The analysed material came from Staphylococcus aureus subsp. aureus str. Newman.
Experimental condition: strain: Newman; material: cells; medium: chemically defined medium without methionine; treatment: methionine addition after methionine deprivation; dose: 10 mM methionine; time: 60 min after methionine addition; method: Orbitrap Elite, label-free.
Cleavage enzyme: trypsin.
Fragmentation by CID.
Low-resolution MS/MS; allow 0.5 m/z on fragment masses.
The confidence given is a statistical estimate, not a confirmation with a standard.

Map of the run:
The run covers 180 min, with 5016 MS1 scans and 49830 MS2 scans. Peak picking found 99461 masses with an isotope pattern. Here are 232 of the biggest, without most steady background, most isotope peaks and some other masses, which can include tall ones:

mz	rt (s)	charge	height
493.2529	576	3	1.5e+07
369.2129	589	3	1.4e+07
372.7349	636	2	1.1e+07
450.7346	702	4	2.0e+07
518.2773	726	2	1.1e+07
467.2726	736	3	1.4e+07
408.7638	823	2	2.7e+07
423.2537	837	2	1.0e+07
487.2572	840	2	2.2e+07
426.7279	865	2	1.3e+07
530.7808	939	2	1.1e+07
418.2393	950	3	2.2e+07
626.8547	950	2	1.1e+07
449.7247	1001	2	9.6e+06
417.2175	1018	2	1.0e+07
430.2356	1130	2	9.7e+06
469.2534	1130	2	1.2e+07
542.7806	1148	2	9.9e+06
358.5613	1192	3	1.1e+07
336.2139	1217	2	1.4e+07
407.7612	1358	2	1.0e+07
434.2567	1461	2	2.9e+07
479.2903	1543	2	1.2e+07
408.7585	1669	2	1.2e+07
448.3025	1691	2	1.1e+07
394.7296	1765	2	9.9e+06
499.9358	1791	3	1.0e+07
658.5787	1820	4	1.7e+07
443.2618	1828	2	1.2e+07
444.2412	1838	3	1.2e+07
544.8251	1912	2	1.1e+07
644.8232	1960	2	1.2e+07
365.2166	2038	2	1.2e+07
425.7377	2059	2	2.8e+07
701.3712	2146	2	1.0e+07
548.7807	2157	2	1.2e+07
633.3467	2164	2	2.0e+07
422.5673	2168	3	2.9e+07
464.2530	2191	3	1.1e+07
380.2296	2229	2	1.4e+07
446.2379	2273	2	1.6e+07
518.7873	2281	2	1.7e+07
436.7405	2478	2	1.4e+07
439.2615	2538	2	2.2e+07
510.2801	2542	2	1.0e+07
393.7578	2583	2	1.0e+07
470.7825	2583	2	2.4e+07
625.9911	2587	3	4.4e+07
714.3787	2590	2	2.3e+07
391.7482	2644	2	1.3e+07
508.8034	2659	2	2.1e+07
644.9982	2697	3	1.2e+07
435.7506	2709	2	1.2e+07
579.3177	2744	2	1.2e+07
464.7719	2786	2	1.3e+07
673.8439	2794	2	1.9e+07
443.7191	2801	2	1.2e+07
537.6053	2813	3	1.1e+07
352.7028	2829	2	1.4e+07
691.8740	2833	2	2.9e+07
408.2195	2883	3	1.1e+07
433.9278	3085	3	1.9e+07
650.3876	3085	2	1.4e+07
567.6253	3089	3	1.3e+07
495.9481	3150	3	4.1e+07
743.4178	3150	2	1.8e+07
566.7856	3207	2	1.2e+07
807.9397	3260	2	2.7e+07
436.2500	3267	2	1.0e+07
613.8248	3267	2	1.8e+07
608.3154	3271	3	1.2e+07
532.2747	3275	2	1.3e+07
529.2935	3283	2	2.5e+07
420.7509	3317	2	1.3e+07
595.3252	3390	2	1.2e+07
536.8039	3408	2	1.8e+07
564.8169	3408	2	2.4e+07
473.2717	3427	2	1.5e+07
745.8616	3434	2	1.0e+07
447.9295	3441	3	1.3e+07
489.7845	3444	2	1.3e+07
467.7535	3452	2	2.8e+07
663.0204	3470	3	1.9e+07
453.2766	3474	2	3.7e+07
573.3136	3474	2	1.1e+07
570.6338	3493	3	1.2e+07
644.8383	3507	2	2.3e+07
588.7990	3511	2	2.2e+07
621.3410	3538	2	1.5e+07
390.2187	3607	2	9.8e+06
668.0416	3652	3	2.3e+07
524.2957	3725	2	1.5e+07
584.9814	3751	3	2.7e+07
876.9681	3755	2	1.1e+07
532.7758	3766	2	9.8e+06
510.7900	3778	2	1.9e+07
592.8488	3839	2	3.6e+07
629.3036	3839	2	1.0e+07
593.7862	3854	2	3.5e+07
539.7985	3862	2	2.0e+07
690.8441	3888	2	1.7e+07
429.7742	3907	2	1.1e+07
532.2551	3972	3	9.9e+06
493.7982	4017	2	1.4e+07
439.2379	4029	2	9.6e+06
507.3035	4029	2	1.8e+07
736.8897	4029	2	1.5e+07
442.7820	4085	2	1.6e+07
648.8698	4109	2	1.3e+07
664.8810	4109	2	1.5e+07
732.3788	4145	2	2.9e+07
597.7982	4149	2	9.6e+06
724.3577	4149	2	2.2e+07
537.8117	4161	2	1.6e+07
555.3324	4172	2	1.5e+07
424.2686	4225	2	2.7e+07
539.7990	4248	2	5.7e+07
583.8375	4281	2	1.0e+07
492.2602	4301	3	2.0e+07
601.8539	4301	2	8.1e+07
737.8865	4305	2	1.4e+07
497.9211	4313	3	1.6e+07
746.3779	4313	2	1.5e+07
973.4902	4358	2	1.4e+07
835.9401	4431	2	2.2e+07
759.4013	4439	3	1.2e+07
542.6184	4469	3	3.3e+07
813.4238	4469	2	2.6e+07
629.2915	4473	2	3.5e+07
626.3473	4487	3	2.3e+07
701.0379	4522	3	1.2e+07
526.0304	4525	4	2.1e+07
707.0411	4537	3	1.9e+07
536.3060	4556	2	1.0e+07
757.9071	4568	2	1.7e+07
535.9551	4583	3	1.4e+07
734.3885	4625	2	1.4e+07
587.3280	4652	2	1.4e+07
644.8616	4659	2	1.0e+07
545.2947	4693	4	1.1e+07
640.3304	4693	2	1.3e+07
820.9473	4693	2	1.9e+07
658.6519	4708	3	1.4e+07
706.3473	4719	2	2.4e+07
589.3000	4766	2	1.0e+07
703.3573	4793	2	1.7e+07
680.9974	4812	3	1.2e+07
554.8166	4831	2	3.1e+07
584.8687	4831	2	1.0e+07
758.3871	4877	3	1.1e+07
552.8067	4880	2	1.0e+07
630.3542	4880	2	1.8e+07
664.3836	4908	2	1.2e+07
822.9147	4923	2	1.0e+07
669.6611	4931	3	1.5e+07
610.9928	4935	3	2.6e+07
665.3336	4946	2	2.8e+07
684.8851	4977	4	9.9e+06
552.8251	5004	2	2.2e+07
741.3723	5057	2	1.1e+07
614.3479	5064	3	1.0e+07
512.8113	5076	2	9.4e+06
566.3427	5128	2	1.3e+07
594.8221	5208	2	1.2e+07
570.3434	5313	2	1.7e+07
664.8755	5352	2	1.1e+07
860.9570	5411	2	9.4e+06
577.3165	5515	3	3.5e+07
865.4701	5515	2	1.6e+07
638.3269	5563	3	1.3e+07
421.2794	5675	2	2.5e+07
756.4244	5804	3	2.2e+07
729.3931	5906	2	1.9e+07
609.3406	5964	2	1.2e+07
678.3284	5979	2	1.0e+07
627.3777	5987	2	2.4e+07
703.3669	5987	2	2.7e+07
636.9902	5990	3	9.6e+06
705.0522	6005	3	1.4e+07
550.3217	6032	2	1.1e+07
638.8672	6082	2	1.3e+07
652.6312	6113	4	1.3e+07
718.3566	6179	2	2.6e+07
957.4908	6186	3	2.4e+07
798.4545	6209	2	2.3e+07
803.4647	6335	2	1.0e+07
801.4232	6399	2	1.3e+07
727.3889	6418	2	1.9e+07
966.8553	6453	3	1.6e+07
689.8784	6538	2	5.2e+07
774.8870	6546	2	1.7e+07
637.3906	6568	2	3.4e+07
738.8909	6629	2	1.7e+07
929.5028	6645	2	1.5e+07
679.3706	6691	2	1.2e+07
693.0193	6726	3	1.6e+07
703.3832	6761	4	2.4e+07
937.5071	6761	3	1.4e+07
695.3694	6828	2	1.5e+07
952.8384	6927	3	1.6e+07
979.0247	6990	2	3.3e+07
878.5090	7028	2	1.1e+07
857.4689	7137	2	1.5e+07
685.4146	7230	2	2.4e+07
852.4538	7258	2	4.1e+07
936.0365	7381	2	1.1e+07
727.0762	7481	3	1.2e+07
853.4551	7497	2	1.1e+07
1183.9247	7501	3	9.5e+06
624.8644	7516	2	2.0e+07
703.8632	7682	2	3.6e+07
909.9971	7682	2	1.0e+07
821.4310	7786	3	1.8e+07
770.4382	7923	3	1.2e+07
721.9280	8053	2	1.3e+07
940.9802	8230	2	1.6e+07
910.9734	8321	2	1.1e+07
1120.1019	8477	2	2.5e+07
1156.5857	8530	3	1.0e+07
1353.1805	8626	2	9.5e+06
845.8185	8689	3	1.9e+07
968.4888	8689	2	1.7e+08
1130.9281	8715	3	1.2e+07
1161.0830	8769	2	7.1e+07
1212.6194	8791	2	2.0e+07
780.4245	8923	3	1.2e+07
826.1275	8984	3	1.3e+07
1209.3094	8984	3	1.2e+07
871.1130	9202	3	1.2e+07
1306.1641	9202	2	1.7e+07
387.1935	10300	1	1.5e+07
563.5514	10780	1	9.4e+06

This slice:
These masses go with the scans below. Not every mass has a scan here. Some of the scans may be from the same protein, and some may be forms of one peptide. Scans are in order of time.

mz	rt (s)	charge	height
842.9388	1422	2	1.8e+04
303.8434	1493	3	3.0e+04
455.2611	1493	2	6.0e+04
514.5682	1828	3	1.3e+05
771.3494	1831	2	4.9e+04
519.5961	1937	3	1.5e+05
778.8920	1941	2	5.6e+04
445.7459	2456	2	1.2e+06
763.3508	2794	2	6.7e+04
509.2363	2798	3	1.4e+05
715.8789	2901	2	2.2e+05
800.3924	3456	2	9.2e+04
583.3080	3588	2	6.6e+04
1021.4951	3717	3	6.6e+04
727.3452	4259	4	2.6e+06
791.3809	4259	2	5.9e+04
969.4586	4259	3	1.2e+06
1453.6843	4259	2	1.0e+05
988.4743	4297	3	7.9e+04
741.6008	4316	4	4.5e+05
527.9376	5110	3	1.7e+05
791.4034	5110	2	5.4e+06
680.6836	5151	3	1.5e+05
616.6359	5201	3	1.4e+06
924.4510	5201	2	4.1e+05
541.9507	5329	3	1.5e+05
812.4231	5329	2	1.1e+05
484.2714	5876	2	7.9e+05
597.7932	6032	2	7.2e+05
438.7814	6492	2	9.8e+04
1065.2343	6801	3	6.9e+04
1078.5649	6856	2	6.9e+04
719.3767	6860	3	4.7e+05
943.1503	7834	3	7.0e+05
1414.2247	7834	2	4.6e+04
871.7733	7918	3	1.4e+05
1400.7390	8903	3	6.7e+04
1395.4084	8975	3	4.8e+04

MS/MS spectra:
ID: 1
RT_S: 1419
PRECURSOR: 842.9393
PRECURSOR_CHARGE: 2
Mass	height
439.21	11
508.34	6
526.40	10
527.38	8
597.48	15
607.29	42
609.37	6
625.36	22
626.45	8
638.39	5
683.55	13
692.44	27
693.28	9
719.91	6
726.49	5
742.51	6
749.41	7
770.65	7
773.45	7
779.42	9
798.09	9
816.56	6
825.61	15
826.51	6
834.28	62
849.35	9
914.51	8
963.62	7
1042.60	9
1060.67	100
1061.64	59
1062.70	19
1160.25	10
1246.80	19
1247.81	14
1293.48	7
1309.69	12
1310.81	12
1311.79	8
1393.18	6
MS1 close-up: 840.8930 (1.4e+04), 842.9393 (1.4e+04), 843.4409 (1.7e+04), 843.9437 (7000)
Call: STLHSVPDC(cam)QAITKK
Match confidence: 90%
Not ruled out: none found
From: Uncharacterized protein (NWMN_1354, A0A0H3KCS1)
Fragment annotation:
963.62 y8
1060.67 y9
1246.80 y11
692.44 y12 2+
439.21 b4
526.40 b5
625.36 b6
1309.69 b12
1042.60 y9-H2O
683.55 y12-H2O 2+
508.34 b5-H2O
607.29 b6-H2O
597.48 a6
834.28 parent-H2O 2+
626.45 b6 13C
1061.64 y9 13C
1247.81 y11 13C

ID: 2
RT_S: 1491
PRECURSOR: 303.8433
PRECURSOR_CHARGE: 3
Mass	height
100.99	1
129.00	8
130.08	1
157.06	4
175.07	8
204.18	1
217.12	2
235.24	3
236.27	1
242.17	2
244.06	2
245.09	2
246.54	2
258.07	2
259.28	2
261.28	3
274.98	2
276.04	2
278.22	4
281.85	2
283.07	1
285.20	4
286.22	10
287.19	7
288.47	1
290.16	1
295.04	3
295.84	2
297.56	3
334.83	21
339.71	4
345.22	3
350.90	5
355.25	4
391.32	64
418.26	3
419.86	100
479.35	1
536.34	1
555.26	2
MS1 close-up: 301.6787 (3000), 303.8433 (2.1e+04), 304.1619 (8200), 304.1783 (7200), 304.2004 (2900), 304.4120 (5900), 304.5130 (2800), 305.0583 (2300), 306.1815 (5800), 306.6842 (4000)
Call: AGLLHDVGK
Match confidence: 99%
Not ruled out: none found
From: Ribonuclease Y (rny, A6QGI5)
Fragment annotation:
418.26 y4
555.26 y5
278.22 y5 2+
334.83 y6 2+
391.32 y7 2+
419.86 y8 2+
242.17 b3
355.25 b4
285.20 y3-H2O
286.22 y3-NH3

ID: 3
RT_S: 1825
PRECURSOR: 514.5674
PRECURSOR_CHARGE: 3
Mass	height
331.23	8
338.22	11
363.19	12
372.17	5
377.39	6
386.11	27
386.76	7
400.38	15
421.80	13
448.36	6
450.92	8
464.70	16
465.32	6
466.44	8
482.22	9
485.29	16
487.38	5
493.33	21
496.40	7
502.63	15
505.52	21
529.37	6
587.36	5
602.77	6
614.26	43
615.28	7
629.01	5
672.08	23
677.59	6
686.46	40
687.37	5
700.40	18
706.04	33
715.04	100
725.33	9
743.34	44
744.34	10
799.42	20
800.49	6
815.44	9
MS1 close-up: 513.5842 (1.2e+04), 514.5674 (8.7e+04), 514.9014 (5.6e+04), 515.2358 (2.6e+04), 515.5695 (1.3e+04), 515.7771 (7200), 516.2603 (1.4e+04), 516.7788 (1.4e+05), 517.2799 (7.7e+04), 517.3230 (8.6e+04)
Call: IGDREEVEEM(ox)YR
Match confidence: 99%
Not ruled out: none found
From: Uncharacterized protein (NWMN_1354, A0A0H3KCS1)
Fragment annotation:
338.22 y2
485.29 y3
614.26 y4
743.34 y5
372.17 y5 2+
421.80 y6 2+
629.01 y9 2+
686.46 y10 2+
715.04 y11 2+
700.40 b6
799.42 b7
400.38 b7 2+
464.70 b8 2+
529.37 b9 2+
602.77 b10 2+
725.33 y5-H2O
706.04 y11-H2O 2+
615.28 y4 13C
744.34 y5 13C
800.49 b7 13C

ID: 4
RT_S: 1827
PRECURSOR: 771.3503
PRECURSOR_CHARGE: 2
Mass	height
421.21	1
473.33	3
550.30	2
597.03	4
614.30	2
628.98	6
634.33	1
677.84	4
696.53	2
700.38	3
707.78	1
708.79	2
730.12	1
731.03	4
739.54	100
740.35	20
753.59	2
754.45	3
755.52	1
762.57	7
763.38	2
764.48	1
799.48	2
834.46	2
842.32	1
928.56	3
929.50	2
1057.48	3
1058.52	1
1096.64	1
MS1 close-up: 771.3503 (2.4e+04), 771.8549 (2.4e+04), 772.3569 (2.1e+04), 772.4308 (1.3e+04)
The same neutral mass as scan 3, at another charge and at about the same time. Shared peaks include that scan's b6, b7, y4 and y9 2+.
Call: IGDREEVEEM(ox)YR
Match confidence: 90%
Not ruled out: none found
From: Uncharacterized protein (NWMN_1354, A0A0H3KCS1)
Fragment annotation:
614.30 y4
628.98 y9 2+
700.38 b6
799.48 b7
928.56 b8
1057.48 b9
762.57 parent-H2O 2+
1058.52 b9 13C

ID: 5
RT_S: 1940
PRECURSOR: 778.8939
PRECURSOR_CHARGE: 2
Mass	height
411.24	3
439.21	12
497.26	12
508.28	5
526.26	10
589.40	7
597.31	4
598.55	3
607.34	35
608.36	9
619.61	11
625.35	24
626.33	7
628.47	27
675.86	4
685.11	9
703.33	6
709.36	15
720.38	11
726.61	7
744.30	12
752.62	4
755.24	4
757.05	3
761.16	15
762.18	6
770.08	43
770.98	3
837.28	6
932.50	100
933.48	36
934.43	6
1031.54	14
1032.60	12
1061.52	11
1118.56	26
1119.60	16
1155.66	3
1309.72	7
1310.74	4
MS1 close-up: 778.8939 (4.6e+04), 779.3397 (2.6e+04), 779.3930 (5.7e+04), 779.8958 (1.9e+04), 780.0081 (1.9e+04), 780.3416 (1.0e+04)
Against scan 1, the neutral mass is about 128.09 Da lighter. The peaks in common include scan 1's b4, b5, b6 and b12. Moved by the same mass, divided by the ion's charge: that scan's y9 to 932.50 (y8 here), y11 to 1118.56 (y10 here), y12 2+ to 628.47 (y11 2+ here).
Call: STLHSVPDC(cam)QAITK
Match confidence: 99%
Not ruled out: none found
From: Uncharacterized protein (NWMN_1354, A0A0H3KCS1)
Fragment annotation:
720.38 y6
932.50 y8
1031.54 y9
1118.56 y10
628.47 y11 2+
685.11 y12 2+
439.21 b4
526.26 b5
625.35 b6
837.28 b8
1309.72 b12
703.33 y6-NH3
675.86 y12-H2O 2+
508.28 b5-H2O
607.34 b6-H2O
411.24 a4
597.31 a6
770.08 parent-H2O 2+
608.36 b6-H2O 13C
626.33 b6 13C
933.48 y8 13C
1119.60 y10 13C
1310.74 b12 13C

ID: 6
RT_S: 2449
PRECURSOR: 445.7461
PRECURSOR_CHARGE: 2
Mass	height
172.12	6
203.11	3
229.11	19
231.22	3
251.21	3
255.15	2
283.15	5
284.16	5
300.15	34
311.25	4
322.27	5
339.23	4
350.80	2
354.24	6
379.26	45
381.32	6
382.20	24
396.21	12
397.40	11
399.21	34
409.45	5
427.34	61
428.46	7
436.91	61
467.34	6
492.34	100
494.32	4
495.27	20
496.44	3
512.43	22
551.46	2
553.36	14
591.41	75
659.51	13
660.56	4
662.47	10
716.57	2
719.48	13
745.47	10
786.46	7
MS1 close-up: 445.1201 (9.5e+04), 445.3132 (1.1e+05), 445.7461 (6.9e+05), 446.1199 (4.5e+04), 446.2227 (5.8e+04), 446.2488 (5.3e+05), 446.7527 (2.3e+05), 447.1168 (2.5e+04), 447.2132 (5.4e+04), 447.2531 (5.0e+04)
Call: NGGAVIGFR
Match confidence: 99%
Not ruled out: none found
From: cysteine-S-conjugate beta-lyase (NWMN_0350, A0A0H3K6W7)
Fragment annotation:
322.27 y2
379.26 y3
492.34 y4
591.41 y5
662.47 y6
719.48 y7
172.12 b2
229.11 b3
300.15 b4
399.21 b5
512.43 b6
283.15 b4-NH3
381.32 b5-H2O
382.20 b5-NH3
494.32 b6-H2O
495.27 b6-NH3
551.46 b7-H2O
436.91 parent-H2O 2+
496.44 b6-NH3 13C

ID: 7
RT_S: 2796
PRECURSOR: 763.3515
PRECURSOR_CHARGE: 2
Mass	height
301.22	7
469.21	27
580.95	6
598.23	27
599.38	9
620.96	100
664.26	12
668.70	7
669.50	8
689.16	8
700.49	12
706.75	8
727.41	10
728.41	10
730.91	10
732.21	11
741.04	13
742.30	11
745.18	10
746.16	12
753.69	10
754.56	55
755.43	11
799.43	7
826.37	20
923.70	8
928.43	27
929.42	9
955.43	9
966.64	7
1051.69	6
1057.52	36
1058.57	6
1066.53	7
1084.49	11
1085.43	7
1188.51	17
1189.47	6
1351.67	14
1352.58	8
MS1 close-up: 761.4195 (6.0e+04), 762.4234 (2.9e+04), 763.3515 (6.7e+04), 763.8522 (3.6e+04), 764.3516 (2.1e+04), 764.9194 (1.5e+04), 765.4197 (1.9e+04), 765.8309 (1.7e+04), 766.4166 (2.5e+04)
Against scan 3, the neutral mass is about 15.99 Da lighter. Shared peaks include scan 3's b7. Shifted by that mass, divided by the ion's charge: scan 3's y3 to 469.21, y4 to 598.23, y5 to 727.41, y9 2+ to 620.96, y11 2+ to 706.75.
Call: IGDREEVEEMYR
Match confidence: 99%
Not ruled out: none found
From: Uncharacterized protein (NWMN_1354, A0A0H3KCS1)
Fragment annotation:
469.21 y3
598.23 y4
727.41 y5
826.37 y6
955.43 y7
1084.49 y8
620.96 y9 2+
706.75 y11 2+
799.43 b7
928.43 b8
1057.52 b9
1188.51 b10
1351.67 b11
1066.53 y8-H2O
669.50 y10-H2O 2+
754.56 parent-H2O 2+
599.38 y4 13C
929.42 b8 13C
1058.57 b9 13C
1085.43 y8 13C
1189.47 b10 13C
1352.58 b11 13C

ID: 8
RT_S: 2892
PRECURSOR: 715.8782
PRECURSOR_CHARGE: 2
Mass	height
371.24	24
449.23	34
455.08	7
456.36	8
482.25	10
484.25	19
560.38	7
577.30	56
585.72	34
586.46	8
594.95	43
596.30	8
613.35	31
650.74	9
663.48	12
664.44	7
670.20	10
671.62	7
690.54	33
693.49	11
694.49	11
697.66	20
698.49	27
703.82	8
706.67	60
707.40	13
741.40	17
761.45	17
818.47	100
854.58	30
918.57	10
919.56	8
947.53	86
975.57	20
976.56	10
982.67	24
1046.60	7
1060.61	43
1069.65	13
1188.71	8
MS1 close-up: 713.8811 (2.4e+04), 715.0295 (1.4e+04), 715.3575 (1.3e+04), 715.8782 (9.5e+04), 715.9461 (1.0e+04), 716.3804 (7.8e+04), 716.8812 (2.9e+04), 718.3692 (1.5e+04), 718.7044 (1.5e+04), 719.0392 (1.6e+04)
Call: LEQIEGAIQSNTK
Match confidence: 99%
Not ruled out: none found
From: cysteine-S-conjugate beta-lyase (NWMN_0350, A0A0H3K6W7)
Fragment annotation:
449.23 y4
577.30 y5
690.54 y6
761.45 y7
818.47 y8
947.53 y9
1060.61 y10
1188.71 y11
594.95 y11 2+
371.24 b3
484.25 b4
613.35 b5
741.40 b7
854.58 b8
982.67 b9
1069.65 b10
560.38 y5-NH3
596.30 b5-NH3
456.36 a4
706.67 parent-H2O 2+

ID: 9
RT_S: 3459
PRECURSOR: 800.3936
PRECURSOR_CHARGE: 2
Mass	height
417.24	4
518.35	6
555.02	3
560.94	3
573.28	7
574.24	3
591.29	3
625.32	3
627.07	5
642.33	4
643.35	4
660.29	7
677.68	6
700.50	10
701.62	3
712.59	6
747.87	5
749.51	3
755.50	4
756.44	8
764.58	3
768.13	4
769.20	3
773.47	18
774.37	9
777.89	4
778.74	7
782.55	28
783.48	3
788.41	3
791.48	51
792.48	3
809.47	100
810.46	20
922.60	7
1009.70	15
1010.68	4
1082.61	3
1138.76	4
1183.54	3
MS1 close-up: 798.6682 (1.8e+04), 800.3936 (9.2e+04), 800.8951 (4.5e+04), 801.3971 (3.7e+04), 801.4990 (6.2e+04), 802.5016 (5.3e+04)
Call: EAFNESIPH(cam)TIER
Match confidence: 45%
Not ruled out: EAFNESIPH(cam)TLER, 45%
From: cysteine-S-conjugate beta-lyase (NWMN_0350, A0A0H3K6W7)
Fragment annotation for the first candidate:
417.24 y3
518.35 y4
712.59 y5
809.47 y6
922.60 y7
1009.70 y8
1138.76 y9
627.07 y10 2+
700.50 y11 2+
591.29 b5
1082.61 b9
1183.54 b10
573.28 b5-H2O
660.29 b6-H2O
773.47 b7-H2O
774.37 b7-H2O 13C
810.46 y6 13C
1010.68 y8 13C

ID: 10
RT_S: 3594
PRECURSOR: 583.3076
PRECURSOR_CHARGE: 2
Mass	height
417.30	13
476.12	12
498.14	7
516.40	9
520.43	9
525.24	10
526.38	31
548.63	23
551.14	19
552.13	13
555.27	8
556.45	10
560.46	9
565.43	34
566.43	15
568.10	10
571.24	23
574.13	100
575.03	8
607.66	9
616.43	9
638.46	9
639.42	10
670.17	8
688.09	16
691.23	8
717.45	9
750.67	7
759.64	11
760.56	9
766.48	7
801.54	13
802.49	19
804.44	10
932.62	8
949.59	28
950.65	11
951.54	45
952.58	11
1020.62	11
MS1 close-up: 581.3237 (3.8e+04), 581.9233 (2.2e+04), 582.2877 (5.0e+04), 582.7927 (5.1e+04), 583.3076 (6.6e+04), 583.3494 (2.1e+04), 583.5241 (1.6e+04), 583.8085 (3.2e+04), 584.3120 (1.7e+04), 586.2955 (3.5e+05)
Call: no peptide assigned

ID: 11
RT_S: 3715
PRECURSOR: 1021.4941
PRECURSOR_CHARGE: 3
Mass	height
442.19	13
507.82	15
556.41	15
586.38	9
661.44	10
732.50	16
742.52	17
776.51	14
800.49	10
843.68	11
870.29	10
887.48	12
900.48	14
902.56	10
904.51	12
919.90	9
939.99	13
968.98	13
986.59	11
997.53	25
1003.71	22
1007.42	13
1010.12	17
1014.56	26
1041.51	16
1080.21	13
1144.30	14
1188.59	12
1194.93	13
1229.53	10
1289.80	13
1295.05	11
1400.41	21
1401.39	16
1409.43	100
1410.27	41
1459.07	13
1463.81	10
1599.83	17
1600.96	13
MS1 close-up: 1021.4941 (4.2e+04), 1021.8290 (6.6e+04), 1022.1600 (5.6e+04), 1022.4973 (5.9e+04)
Call: RGVEYHSANPPLYDSSTFHQTSLGGDVK
Match confidence: 99%
Not ruled out: none found
From: cysteine-S-conjugate beta-lyase (NWMN_0350, A0A0H3K6W7)
Fragment annotation:
776.51 y8
904.51 y9
1041.51 y10
1188.59 y11
1289.80 y12
1463.81 y14
732.50 y14 2+
442.19 b4
742.52 b6
900.48 b8
1014.56 b9
507.82 b9 2+
556.41 b10 2+
661.44 b12 2+
1599.83 b14
800.49 b14 2+
1080.21 b19 2+
1144.30 b20 2+
1194.93 b21 2+
1295.05 b23 2+
1409.43 b26 2+
939.99 b26 3+
1459.07 b27 2+
997.53 b9-NH3
1400.41 b26-H2O 2+
986.59 a9
887.48 b16 2+ or y9-NH3
1600.96 b14 13C

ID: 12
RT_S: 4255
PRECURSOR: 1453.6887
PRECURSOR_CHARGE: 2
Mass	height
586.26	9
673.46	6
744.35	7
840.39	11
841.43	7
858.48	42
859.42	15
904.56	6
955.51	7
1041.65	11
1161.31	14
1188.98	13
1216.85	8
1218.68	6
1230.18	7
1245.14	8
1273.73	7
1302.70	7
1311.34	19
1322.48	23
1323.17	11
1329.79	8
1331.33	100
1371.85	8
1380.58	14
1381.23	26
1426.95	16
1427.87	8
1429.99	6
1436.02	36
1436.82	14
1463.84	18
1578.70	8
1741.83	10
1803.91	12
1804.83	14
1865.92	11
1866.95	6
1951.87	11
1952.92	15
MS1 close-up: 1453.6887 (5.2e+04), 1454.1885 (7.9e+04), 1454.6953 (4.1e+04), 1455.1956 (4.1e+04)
Compared with scan 11, this peptide measures about 156.10 Da lighter. Shared peaks include scan 11's y9, y10 and y14. Moved by the same mass, divided by the ion's charge: that scan's b6 to 586.26 (b5 here), b8 to 744.35 (b7 here), b9 to 858.48 (b8 here), b23 2+ to 1216.85 (b22 2+ here), b26 2+ to 1331.33 (b25 2+ here).
Call: GVEYHSANPPLYDSSTFHQTSLGGDVK
Match confidence: 99%
Not ruled out: none found
From: cysteine-S-conjugate beta-lyase (NWMN_0350, A0A0H3K6W7)
Fragment annotation:
904.56 y9
1041.65 y10
1463.84 y14
1578.70 y15
1741.83 y16
1951.87 y18
1161.31 y22 2+
1311.34 y24 2+
586.26 b5
673.46 b6
744.35 b7
858.48 b8
955.51 b9
1865.92 b17
1216.85 b22 2+
1245.14 b23 2+
1273.73 b24 2+
1331.33 b25 2+
840.39 b8-H2O
1371.85 b26-H2O 2+
859.42 b8 13C
1866.95 b17 13C
1952.92 y18 13C

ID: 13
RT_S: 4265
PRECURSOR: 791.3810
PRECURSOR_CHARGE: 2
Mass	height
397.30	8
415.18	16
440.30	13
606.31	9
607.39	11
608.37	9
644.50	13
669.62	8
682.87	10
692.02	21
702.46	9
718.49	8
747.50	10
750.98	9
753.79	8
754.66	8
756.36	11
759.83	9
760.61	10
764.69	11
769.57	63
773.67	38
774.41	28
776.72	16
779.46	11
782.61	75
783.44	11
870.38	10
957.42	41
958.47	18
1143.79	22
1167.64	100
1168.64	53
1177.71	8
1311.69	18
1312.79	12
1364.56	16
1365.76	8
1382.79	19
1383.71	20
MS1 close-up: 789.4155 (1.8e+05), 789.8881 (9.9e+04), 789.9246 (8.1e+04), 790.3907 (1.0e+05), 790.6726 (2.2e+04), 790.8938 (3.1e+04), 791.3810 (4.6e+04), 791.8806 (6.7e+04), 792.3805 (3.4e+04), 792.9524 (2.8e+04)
Call: AQAGSPISTYWSDAK
Match confidence: 99%
Not ruled out: none found
From: Secretory antigen SsaA-like protein (NWMN_0634, A0A0H3K7F5)
Fragment annotation:
606.31 y5
769.57 y6
870.38 y7
957.42 y8
1167.64 y10
1311.69 y12
1382.79 y13
692.02 y13 2+
415.18 b5
1364.56 b13
397.30 b5-H2O
607.39 b7-H2O
782.61 parent-H2O 2+
1168.64 y10 13C
1312.79 y12 13C
1365.76 b13 13C
1383.71 y13 13C

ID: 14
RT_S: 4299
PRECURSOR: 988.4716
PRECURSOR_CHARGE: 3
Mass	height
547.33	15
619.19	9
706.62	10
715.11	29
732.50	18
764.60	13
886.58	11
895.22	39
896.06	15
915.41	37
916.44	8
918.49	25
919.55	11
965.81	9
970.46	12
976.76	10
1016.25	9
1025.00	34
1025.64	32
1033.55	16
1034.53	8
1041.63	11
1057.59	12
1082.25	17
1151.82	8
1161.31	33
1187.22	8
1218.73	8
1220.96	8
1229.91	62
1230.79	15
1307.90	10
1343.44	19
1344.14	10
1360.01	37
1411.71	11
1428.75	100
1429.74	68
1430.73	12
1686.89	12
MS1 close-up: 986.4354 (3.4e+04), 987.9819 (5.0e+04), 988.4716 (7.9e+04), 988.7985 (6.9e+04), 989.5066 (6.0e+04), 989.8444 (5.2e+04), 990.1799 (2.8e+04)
Call: (cam)-GVEYHSANPPLYDSSTFHQTSLGGDVK
Match confidence: 30%
Not ruled out: GVEYH(cam)SANPPLYDSSTFHQTSLGGDVK, 5%; none of these, 65%
From: cysteine-S-conjugate beta-lyase (NWMN_0350, A0A0H3K6W7), if the peptide is right
Fragment annotation for the first candidate:
1041.63 y10
732.50 y14 2+
619.19 y17 3+
976.76 y18 2+
1025.00 y19 2+
1082.25 y20 2+
1161.31 y22 2+
1229.91 y23 2+
915.41 b8
1360.01 b25 2+
886.58 y9-H2O
1016.25 y19-H2O 2+
1151.82 y22-H2O 2+
916.44 b8 13C

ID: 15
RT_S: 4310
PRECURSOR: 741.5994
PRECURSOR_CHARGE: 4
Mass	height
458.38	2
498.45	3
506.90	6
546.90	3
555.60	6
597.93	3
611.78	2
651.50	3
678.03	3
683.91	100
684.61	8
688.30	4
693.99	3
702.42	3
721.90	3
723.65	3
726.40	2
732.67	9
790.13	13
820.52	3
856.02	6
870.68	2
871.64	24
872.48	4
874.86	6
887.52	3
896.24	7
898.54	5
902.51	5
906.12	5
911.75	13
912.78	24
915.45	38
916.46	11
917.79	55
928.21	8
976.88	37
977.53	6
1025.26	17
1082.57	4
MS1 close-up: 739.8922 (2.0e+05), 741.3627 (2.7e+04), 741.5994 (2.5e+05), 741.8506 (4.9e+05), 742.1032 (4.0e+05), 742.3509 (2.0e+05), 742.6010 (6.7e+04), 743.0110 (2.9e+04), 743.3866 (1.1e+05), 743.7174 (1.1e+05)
Call: (cam)-GVEYHSANPPLYDSSTFHQTSLGGDVK
Match confidence: 20%
Not ruled out: GVEYH(cam)SANPPLYDSSTFHQTSLGGDVK, 10%; none of these, 70%
From: cysteine-S-conjugate beta-lyase (NWMN_0350, A0A0H3K6W7), if the peptide is right
Fragment annotation for the first candidate:
732.67 y14 2+
790.13 y15 2+
871.64 y16 2+
928.21 y17 2+
976.88 y18 2+
1025.26 y19 2+
683.91 y19 3+
917.79 y25 3+
915.45 b8
916.46 b8 13C

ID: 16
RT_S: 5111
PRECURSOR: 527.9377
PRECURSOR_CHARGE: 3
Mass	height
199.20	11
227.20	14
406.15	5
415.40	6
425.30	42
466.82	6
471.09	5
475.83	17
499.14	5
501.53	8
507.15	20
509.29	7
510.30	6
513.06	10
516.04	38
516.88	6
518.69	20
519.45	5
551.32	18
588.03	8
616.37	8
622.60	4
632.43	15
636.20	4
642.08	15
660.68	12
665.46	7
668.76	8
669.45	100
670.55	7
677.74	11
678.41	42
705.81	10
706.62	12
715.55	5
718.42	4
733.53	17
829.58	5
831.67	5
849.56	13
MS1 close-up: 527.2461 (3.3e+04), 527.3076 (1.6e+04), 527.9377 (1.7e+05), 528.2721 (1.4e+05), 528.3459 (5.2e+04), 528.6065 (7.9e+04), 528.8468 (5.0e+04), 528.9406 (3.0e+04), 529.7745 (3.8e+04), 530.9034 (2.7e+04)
Call: LIYIETPSNPC(cam)FK
Match confidence: 90%
Not ruled out: none found
From: cysteine-S-conjugate beta-lyase (NWMN_0350, A0A0H3K6W7)
Fragment annotation:
551.32 y4
665.46 y5
849.56 y7
425.30 y7 2+
475.83 y8 2+
678.41 y11 2+
227.20 b2
632.43 b5
733.53 b6
516.04 b9 2+
718.42 b12 2+
466.82 y8-H2O 2+
588.03 y10-H2O 2+
669.45 y11-H2O 2+
715.55 b6-H2O
199.20 a2

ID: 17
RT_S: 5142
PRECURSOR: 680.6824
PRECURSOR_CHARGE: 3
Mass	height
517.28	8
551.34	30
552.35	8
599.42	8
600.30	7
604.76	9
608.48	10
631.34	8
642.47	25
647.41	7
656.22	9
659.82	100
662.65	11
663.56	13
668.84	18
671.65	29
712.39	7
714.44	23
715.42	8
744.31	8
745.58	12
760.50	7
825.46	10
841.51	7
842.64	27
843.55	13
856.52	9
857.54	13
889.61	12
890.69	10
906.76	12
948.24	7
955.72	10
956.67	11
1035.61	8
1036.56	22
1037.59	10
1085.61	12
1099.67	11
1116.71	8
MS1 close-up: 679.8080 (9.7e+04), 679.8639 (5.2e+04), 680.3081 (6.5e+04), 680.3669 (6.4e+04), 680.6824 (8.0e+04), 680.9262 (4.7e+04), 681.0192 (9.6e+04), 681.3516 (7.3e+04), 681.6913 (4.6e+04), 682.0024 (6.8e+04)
Call: DIKNQIEDELQYPGHIK
Match confidence: 99%
Not ruled out: none found
From: Ribonuclease Y (rny, A6QGI5)
Fragment annotation:
551.34 y5
714.44 y6
955.72 y8
906.76 y15 2+
599.42 b5
841.51 b7
956.67 b8
1085.61 b9
745.58 b12 2+
825.46 y7-NH3
842.64 y7 or y14 2+
552.35 y5 13C
715.42 y6 13C

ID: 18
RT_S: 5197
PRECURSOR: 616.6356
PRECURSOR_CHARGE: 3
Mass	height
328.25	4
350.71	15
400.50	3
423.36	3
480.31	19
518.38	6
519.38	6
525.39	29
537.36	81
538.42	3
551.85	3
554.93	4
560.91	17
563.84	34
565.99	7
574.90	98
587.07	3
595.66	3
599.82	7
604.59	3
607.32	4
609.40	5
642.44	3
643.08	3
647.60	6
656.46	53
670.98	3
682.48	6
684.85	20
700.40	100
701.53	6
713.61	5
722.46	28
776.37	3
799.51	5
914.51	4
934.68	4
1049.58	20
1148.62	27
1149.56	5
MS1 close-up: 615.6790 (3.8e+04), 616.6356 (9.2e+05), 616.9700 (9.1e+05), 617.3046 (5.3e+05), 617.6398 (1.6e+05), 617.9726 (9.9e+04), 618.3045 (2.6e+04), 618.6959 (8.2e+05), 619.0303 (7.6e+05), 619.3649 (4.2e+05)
Call: SGDHVILPDDVYGGTFR
Match confidence: 99%
Not ruled out: none found
From: cysteine-S-conjugate beta-lyase (NWMN_0350, A0A0H3K6W7)
Fragment annotation:
423.36 y3
480.31 y4
537.36 y5
700.40 y6
350.71 y6 2+
799.51 y7
914.51 y8
563.84 y10 2+
609.40 b6
722.46 b7
934.68 b9
1049.58 b10
525.39 b10 2+
1148.62 b11
574.90 b11 2+
656.46 b12 2+
684.85 b13 2+
713.61 b14 2+
519.38 y5-H2O
682.48 y6-H2O
554.93 y10-H2O 2+
565.99 b11-H2O 2+
538.42 y5 13C
701.53 y6 13C
1149.56 b11 13C

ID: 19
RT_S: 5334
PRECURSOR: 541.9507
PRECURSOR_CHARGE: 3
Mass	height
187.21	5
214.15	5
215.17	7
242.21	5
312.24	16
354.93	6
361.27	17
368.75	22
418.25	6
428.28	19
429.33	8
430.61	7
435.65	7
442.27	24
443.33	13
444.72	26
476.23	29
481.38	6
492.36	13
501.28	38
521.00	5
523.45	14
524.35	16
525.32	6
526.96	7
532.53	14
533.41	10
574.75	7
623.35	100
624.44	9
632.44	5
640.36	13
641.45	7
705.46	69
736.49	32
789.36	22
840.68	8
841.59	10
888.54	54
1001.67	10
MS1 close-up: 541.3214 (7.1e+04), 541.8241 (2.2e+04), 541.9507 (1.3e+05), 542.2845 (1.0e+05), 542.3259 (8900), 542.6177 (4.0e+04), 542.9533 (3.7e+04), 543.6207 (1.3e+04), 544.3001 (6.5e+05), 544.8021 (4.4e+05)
Call: TLSKETEVIFDWR
Match confidence: 99%
Not ruled out: none found
From: cysteine-S-conjugate beta-lyase (NWMN_0350, A0A0H3K6W7)
Fragment annotation:
361.27 y2
476.23 y3
623.35 y4
312.24 y4 2+
736.49 y5
368.75 y5 2+
418.25 y6 2+
705.46 y11 2+
215.17 b2
789.36 b7
888.54 b8
444.72 b8 2+
1001.67 b9
501.28 b9 2+
574.75 b10 2+
632.44 b11 2+
524.35 y8-H2O 2+
492.36 b9-H2O 2+
187.21 a2
624.44 y4 13C

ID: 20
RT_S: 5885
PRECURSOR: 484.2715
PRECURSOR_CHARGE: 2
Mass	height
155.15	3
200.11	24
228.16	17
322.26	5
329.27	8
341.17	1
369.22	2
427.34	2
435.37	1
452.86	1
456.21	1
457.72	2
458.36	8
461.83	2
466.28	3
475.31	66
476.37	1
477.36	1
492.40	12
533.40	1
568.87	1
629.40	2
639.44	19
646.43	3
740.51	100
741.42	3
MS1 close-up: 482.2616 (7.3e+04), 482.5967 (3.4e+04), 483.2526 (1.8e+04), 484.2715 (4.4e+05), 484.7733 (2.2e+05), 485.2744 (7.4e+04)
Call: (cam)-GITFGLFR
Match confidence: 70%
Not ruled out: none of these, 30%
From: cysteine-S-conjugate beta-lyase (NWMN_0350, A0A0H3K6W7), if the peptide is right
Fragment annotation:
322.26 y2
435.37 y3
492.40 y4
639.44 y5
740.51 y6
228.16 b2
329.27 b3
646.43 b6
458.36 b4-H2O
200.11 a2
475.31 parent-H2O 2+
741.42 y6 13C

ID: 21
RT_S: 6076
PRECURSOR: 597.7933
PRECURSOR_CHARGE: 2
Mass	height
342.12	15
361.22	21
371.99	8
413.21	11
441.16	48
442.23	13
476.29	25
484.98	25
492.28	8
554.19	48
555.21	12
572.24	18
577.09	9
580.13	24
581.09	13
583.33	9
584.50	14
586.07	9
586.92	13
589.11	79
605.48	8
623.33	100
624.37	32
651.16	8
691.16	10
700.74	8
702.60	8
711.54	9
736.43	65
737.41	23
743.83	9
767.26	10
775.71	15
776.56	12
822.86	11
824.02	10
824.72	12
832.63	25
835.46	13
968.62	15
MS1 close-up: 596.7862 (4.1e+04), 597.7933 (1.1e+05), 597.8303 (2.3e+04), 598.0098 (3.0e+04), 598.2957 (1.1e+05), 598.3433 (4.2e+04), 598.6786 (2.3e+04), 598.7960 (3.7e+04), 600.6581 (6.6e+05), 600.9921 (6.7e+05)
Compared with scan 19, this peptide measures about 429.26 Da lighter. The peaks in common include scan 19's y2, y3, y4 and y5. Shifted by that mass: that scan's b9 to 572.24 (b5 here).
Call: ETEVIFDWR
Match confidence: 99%
Not ruled out: none found
From: cysteine-S-conjugate beta-lyase (NWMN_0350, A0A0H3K6W7)
Fragment annotation:
361.22 y2
476.29 y3
623.33 y4
736.43 y5
835.46 y6
572.24 b5
342.12 b3-H2O
441.16 b4-H2O
589.11 parent-H2O 2+
442.23 b4-H2O 13C
624.37 y4 13C
737.41 y5 13C

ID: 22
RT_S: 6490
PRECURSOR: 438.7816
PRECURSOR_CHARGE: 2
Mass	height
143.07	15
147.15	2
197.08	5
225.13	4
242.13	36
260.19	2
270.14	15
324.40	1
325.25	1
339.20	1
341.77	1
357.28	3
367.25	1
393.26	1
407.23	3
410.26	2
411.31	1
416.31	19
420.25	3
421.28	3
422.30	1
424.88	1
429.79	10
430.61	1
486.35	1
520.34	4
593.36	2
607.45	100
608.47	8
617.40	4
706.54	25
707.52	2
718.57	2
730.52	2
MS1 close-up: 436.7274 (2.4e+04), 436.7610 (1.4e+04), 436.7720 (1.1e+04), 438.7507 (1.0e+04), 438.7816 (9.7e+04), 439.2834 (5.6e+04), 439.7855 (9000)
Call: (cam)-IVSFLIK
Match confidence: 85%
Not ruled out: none of these, 15%
From: cysteine-S-conjugate beta-lyase (NWMN_0350, A0A0H3K6W7)
Fragment annotation:
147.15 y1
260.19 y2
520.34 y4
607.45 y5
706.54 y6
270.14 b2
357.28 b3
617.40 b5
730.52 b6
143.07 a1
242.13 a2
429.79 parent-H2O 2+
608.47 y5 13C
707.52 y6 13C

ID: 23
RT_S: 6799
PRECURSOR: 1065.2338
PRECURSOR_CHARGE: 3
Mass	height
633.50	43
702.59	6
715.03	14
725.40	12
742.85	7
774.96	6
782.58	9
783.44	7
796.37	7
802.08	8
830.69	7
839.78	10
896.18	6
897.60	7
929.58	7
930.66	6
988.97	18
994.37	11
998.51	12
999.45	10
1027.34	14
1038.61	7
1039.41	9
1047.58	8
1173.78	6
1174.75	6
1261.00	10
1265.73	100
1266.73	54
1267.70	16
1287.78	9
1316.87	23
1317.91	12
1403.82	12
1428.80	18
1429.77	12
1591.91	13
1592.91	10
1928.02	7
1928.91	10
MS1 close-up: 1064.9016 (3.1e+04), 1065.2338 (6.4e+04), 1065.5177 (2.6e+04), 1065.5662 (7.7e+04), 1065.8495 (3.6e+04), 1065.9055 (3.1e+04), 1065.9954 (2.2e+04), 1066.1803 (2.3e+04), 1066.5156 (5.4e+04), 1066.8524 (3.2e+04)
Call: IVSFLIKQDEISEVYYPGLTTAHLEQAK picked at isotope +1
Match confidence: 80%
Not ruled out: IVSFLIKQDEISEVYYPGLTATHLEQAK picked at isotope +1, 10%; none of these, 10%
From: cysteine-S-conjugate beta-lyase (NWMN_0350, A0A0H3K6W7), if the peptide is right
Fragment annotation for the first candidate:
725.40 y6
897.60 y8
998.51 y9
1265.73 y12
633.50 y12 2+
1428.80 y13
715.03 y13 2+
1591.91 y14
1261.00 y22 2+
994.37 y26 3+
1027.34 y27 3+
929.58 b8
1173.78 b10
1928.02 b16
1266.73 y12 13C
1429.77 y13 13C
1592.91 y14 13C
1928.91 b16 13C

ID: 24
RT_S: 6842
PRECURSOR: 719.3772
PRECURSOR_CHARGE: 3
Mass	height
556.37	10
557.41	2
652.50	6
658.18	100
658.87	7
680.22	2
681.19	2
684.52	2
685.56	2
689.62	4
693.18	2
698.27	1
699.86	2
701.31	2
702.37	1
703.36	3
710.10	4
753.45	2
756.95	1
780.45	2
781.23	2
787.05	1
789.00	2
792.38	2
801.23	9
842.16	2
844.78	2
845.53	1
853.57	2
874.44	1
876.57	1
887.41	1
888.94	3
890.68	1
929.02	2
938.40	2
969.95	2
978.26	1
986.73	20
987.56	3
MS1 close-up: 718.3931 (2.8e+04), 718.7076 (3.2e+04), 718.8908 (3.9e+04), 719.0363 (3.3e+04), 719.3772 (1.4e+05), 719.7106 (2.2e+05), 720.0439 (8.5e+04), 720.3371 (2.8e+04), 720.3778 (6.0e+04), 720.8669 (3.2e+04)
Call: ALPWESIIDKEGNFPVQGR
Match confidence: 99%
Not ruled out: none found
From: Uncharacterized protein (NWMN_1354, A0A0H3KCS1)
Fragment annotation:
556.37 y5
703.36 y6
986.73 y17 2+
658.18 y17 3+
684.52 b6
801.23 b14 2+
557.41 y5 13C

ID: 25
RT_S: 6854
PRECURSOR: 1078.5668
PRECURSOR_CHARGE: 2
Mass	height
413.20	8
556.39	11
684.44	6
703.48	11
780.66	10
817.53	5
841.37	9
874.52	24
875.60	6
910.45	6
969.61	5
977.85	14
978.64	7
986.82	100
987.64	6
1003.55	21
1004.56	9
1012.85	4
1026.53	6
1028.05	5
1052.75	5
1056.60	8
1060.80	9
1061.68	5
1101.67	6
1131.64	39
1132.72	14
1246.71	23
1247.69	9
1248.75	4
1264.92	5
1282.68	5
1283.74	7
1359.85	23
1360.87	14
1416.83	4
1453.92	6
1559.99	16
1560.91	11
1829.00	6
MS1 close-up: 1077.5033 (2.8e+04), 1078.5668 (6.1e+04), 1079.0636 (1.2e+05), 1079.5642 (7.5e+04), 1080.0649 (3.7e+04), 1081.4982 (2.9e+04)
The same neutral mass as scan 24, in a different charge state and at about the same time. The peaks in common include scan 24's b6, y5, y6 and y17 2+.
Call: ALPWESIIDKEGNFPVQGR
Match confidence: 90%
Not ruled out: none found
From: Uncharacterized protein (NWMN_1354, A0A0H3KCS1)
Fragment annotation:
556.39 y5
703.48 y6
817.53 y7
874.52 y8
1003.55 y9
1131.64 y10
1246.71 y11
1359.85 y12
1559.99 y14
780.66 y14 2+
986.82 y17 2+
684.44 b6
910.45 b8
1282.68 b11
1453.92 b13
977.85 y17-H2O 2+
875.60 y8 13C
1004.56 y9 13C
1132.72 y10 13C
1247.69 y11 13C
1360.87 y12 13C
1560.91 y14 13C

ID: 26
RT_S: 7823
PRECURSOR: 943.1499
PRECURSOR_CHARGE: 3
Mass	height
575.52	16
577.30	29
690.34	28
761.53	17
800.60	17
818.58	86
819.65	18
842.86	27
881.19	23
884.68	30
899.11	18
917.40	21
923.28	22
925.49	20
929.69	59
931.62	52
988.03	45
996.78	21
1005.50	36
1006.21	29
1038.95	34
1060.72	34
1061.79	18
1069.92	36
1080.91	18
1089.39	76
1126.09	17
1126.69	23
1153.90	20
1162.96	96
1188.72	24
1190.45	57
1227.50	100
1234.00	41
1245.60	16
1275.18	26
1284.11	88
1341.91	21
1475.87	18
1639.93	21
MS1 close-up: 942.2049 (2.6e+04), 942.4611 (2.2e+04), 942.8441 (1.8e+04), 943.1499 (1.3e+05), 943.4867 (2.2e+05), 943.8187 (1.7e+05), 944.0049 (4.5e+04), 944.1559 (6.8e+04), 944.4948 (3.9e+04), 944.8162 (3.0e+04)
Relative to scan 8, this peptide measures about 1396.69 Da heavier. The peaks in common include that scan's y5, y6, y7, y8, y10 and y11.
Call: FNIEFTTVDTTKLEQIEGAIQSNTK
Match confidence: 99%
Not ruled out: none found
From: cysteine-S-conjugate beta-lyase (NWMN_0350, A0A0H3K6W7)
Fragment annotation:
577.30 y5
690.34 y6
761.53 y7
818.58 y8
1060.72 y10
1188.72 y11
881.19 y16 2+
988.03 y18 2+
1038.95 y19 2+
1089.39 y20 2+
1162.96 y21 2+
1227.50 y22 2+
1284.11 y23 2+
1639.93 b14
884.68 b15 2+
1005.50 b17 2+
1069.92 b19 2+
1126.09 b20 2+
1190.45 b21 2+
1234.00 b22 2+
800.60 y8-H2O
1153.90 y21-H2O 2+
996.78 b17-H2O 2+
819.65 y8 13C
1061.79 y10 13C

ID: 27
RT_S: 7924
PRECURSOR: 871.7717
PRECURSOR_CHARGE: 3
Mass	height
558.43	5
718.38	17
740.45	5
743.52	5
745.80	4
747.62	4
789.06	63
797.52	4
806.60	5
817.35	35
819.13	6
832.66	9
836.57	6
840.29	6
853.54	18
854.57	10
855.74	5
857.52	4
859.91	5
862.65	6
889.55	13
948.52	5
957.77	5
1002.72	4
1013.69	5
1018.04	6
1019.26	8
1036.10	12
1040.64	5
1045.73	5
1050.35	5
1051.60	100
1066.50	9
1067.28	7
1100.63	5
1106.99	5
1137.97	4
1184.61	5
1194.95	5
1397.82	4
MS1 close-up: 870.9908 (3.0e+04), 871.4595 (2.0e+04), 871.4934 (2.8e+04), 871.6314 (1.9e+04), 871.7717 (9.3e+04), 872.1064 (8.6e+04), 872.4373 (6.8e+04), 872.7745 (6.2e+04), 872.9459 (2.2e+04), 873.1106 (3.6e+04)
Call: DVNTLTIDTEEPVALIGNPPYGER
Match confidence: 90%
Not ruled out: none found
From: Uncharacterized protein (NWMN_1354, A0A0H3KCS1)
Fragment annotation:
718.38 y6
832.66 y7
889.55 y8
1002.72 y9
558.43 y10 2+
1036.10 y19 2+
806.60 b15 2+
948.52 b18 2+
1045.73 b20 2+
740.45 b7-NH3
797.52 b15-H2O 2+

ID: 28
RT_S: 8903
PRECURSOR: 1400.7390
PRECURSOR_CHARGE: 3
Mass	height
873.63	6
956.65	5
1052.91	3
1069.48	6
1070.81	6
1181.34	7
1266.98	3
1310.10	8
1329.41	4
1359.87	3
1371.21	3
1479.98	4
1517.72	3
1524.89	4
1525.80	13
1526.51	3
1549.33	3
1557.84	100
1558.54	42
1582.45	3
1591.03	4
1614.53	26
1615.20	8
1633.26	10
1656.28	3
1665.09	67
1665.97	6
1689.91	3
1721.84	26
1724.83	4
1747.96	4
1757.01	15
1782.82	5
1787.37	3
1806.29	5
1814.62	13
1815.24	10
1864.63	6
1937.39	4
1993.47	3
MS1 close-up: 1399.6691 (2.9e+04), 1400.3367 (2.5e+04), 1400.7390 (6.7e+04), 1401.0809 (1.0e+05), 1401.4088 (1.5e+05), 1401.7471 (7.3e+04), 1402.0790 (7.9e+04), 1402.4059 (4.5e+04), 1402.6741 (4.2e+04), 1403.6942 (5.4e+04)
Call: AQQFVDALTLPLVSVSLGGVETILSHPATM(ox)SHAALPEEVR
Match confidence: 60%
Not ruled out: none of these, 40%
From: cysteine-S-conjugate beta-lyase (NWMN_0350, A0A0H3K6W7), if the peptide is right
Fragment annotation:
1524.89 y14
1181.34 y22 2+
1782.82 b17
1069.48 b10-H2O
1721.84 b34-NH3 2+
1310.10 y25 2+ or b38 3+

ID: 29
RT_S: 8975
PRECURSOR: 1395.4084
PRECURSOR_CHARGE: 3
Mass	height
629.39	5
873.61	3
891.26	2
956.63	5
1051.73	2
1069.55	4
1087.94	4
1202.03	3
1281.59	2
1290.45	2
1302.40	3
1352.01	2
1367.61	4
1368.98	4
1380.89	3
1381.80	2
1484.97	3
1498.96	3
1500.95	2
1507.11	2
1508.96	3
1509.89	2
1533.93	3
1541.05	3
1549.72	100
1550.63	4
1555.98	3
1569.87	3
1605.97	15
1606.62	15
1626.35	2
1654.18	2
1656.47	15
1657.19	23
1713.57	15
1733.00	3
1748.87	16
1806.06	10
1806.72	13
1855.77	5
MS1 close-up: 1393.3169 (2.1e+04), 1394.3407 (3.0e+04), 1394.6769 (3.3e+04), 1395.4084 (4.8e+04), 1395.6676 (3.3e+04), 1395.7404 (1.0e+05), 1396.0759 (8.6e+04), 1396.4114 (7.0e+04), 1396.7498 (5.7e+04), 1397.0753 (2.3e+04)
Call: AQQFVDALTLPLVSVSLGGVETILSHPATMSHAALPEEVR
Match confidence: 90%
Not ruled out: none found
From: cysteine-S-conjugate beta-lyase (NWMN_0350, A0A0H3K6W7)
Fragment annotation:
629.39 y5
1508.96 y14
1733.00 y16
1202.03 y23 2+
1500.95 y29 2+
1549.72 y30 2+
1605.97 y31 2+
1656.47 y32 2+
1748.87 y34 2+
1806.06 y35 2+
1855.77 y36 2+
873.61 b8
1087.94 b10
956.63 b9-H2O
1069.55 b10-H2O
1368.98 a13
1509.89 y14 13C

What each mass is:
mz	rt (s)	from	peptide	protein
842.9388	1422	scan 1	STLHSVPDC(cam)QAITKK	Uncharacterized protein (A0A0H3KCS1)
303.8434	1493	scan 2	AGLLHDVGK	rny
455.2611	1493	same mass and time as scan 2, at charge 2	AGLLHDVGK	rny
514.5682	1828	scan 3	IGDREEVEEM(ox)YR	Uncharacterized protein (A0A0H3KCS1)
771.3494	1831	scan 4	IGDREEVEEM(ox)YR	Uncharacterized protein (A0A0H3KCS1)
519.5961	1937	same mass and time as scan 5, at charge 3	STLHSVPDC(cam)QAITK	Uncharacterized protein (A0A0H3KCS1)
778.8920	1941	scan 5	STLHSVPDC(cam)QAITK	Uncharacterized protein (A0A0H3KCS1)
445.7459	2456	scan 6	NGGAVIGFR	cysteine-S-conjugate beta-lyase (A0A0H3K6W7)
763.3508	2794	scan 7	IGDREEVEEMYR	Uncharacterized protein (A0A0H3KCS1)
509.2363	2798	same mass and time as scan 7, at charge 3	IGDREEVEEMYR	Uncharacterized protein (A0A0H3KCS1)
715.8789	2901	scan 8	LEQIEGAIQSNTK	cysteine-S-conjugate beta-lyase (A0A0H3K6W7)
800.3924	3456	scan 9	EAFNESIPH(cam)TIER (I or L uncertain)	cysteine-S-conjugate beta-lyase (A0A0H3K6W7)
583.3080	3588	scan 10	unlabelled	-
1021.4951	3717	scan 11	RGVEYHSANPPLYDSSTFHQTSLGGDVK	cysteine-S-conjugate beta-lyase (A0A0H3K6W7)
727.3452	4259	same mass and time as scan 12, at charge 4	GVEYHSANPPLYDSSTFHQTSLGGDVK	cysteine-S-conjugate beta-lyase (A0A0H3K6W7)
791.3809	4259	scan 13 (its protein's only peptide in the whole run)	AQAGSPISTYWSDAK	Secretory antigen SsaA-like protein (A0A0H3K7F5) (rests on one peptide)
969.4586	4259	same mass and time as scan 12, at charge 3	GVEYHSANPPLYDSSTFHQTSLGGDVK	cysteine-S-conjugate beta-lyase (A0A0H3K6W7)
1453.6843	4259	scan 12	GVEYHSANPPLYDSSTFHQTSLGGDVK	cysteine-S-conjugate beta-lyase (A0A0H3K6W7)
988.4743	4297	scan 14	(cam)-GVEYHSANPPLYDSSTFHQTSLGGDVK (only a guess)	cysteine-S-conjugate beta-lyase (A0A0H3K6W7), if the peptide is right
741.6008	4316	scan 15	(cam)-GVEYHSANPPLYDSSTFHQTSLGGDVK (only a guess)	cysteine-S-conjugate beta-lyase (A0A0H3K6W7), if the peptide is right
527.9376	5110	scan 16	LIYIETPSNPC(cam)FK	cysteine-S-conjugate beta-lyase (A0A0H3K6W7)
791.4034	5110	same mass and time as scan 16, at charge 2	LIYIETPSNPC(cam)FK	cysteine-S-conjugate beta-lyase (A0A0H3K6W7)
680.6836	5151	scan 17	DIKNQIEDELQYPGHIK	rny
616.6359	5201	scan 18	SGDHVILPDDVYGGTFR	cysteine-S-conjugate beta-lyase (A0A0H3K6W7)
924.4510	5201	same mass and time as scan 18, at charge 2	SGDHVILPDDVYGGTFR	cysteine-S-conjugate beta-lyase (A0A0H3K6W7)
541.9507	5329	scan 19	TLSKETEVIFDWR	cysteine-S-conjugate beta-lyase (A0A0H3K6W7)
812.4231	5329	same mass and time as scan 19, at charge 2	TLSKETEVIFDWR	cysteine-S-conjugate beta-lyase (A0A0H3K6W7)
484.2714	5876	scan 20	(cam)-GITFGLFR (uncertain)	cysteine-S-conjugate beta-lyase (A0A0H3K6W7), if the peptide is right
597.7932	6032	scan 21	ETEVIFDWR	cysteine-S-conjugate beta-lyase (A0A0H3K6W7)
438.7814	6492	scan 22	(cam)-IVSFLIK	cysteine-S-conjugate beta-lyase (A0A0H3K6W7)
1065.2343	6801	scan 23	IVSFLIKQDEISEVYYPGLTTAHLEQAK picked at isotope +1 (uncertain)	cysteine-S-conjugate beta-lyase (A0A0H3K6W7), if the peptide is right
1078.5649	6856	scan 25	ALPWESIIDKEGNFPVQGR	Uncharacterized protein (A0A0H3KCS1)
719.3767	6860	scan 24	ALPWESIIDKEGNFPVQGR	Uncharacterized protein (A0A0H3KCS1)
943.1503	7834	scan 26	FNIEFTTVDTTKLEQIEGAIQSNTK	cysteine-S-conjugate beta-lyase (A0A0H3K6W7)
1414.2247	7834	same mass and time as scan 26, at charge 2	FNIEFTTVDTTKLEQIEGAIQSNTK	cysteine-S-conjugate beta-lyase (A0A0H3K6W7)
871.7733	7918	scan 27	DVNTLTIDTEEPVALIGNPPYGER	Uncharacterized protein (A0A0H3KCS1)
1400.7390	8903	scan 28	AQQFVDALTLPLVSVSLGGVETILSHPATM(ox)SHAALPEEVR (uncertain)	cysteine-S-conjugate beta-lyase (A0A0H3K6W7), if the peptide is right
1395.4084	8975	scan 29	AQQFVDALTLPLVSVSLGGVETILSHPATMSHAALPEEVR	cysteine-S-conjugate beta-lyase (A0A0H3K6W7)

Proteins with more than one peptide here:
- Scans 1, 3, 4, 5, 7, 24, 25 and 27: 5 peptides of Uncharacterized protein (NWMN_1354, A0A0H3KCS1). These scans cover residues 77-95, 99-113 and 285-320 of its 381 residues.
- Scans 2 and 17: 2 peptides of Ribonuclease Y (rny, A6QGI5). These scans cover residues 363-371 and 489-505 of its 519 residues.
- Scans 6, 8, 9, 11, 12, 16, 18, 19, 21, 22, 26 and 29: 12 peptides of cysteine-S-conjugate beta-lyase (NWMN_0350, A0A0H3K6W7). These scans cover residues 2-42, 88-104, 113-150, 260-266, 288-296, 303-342 and 374-386 of its 386 residues. Scans 14, 15, 20, 23 and 28 may belong here too.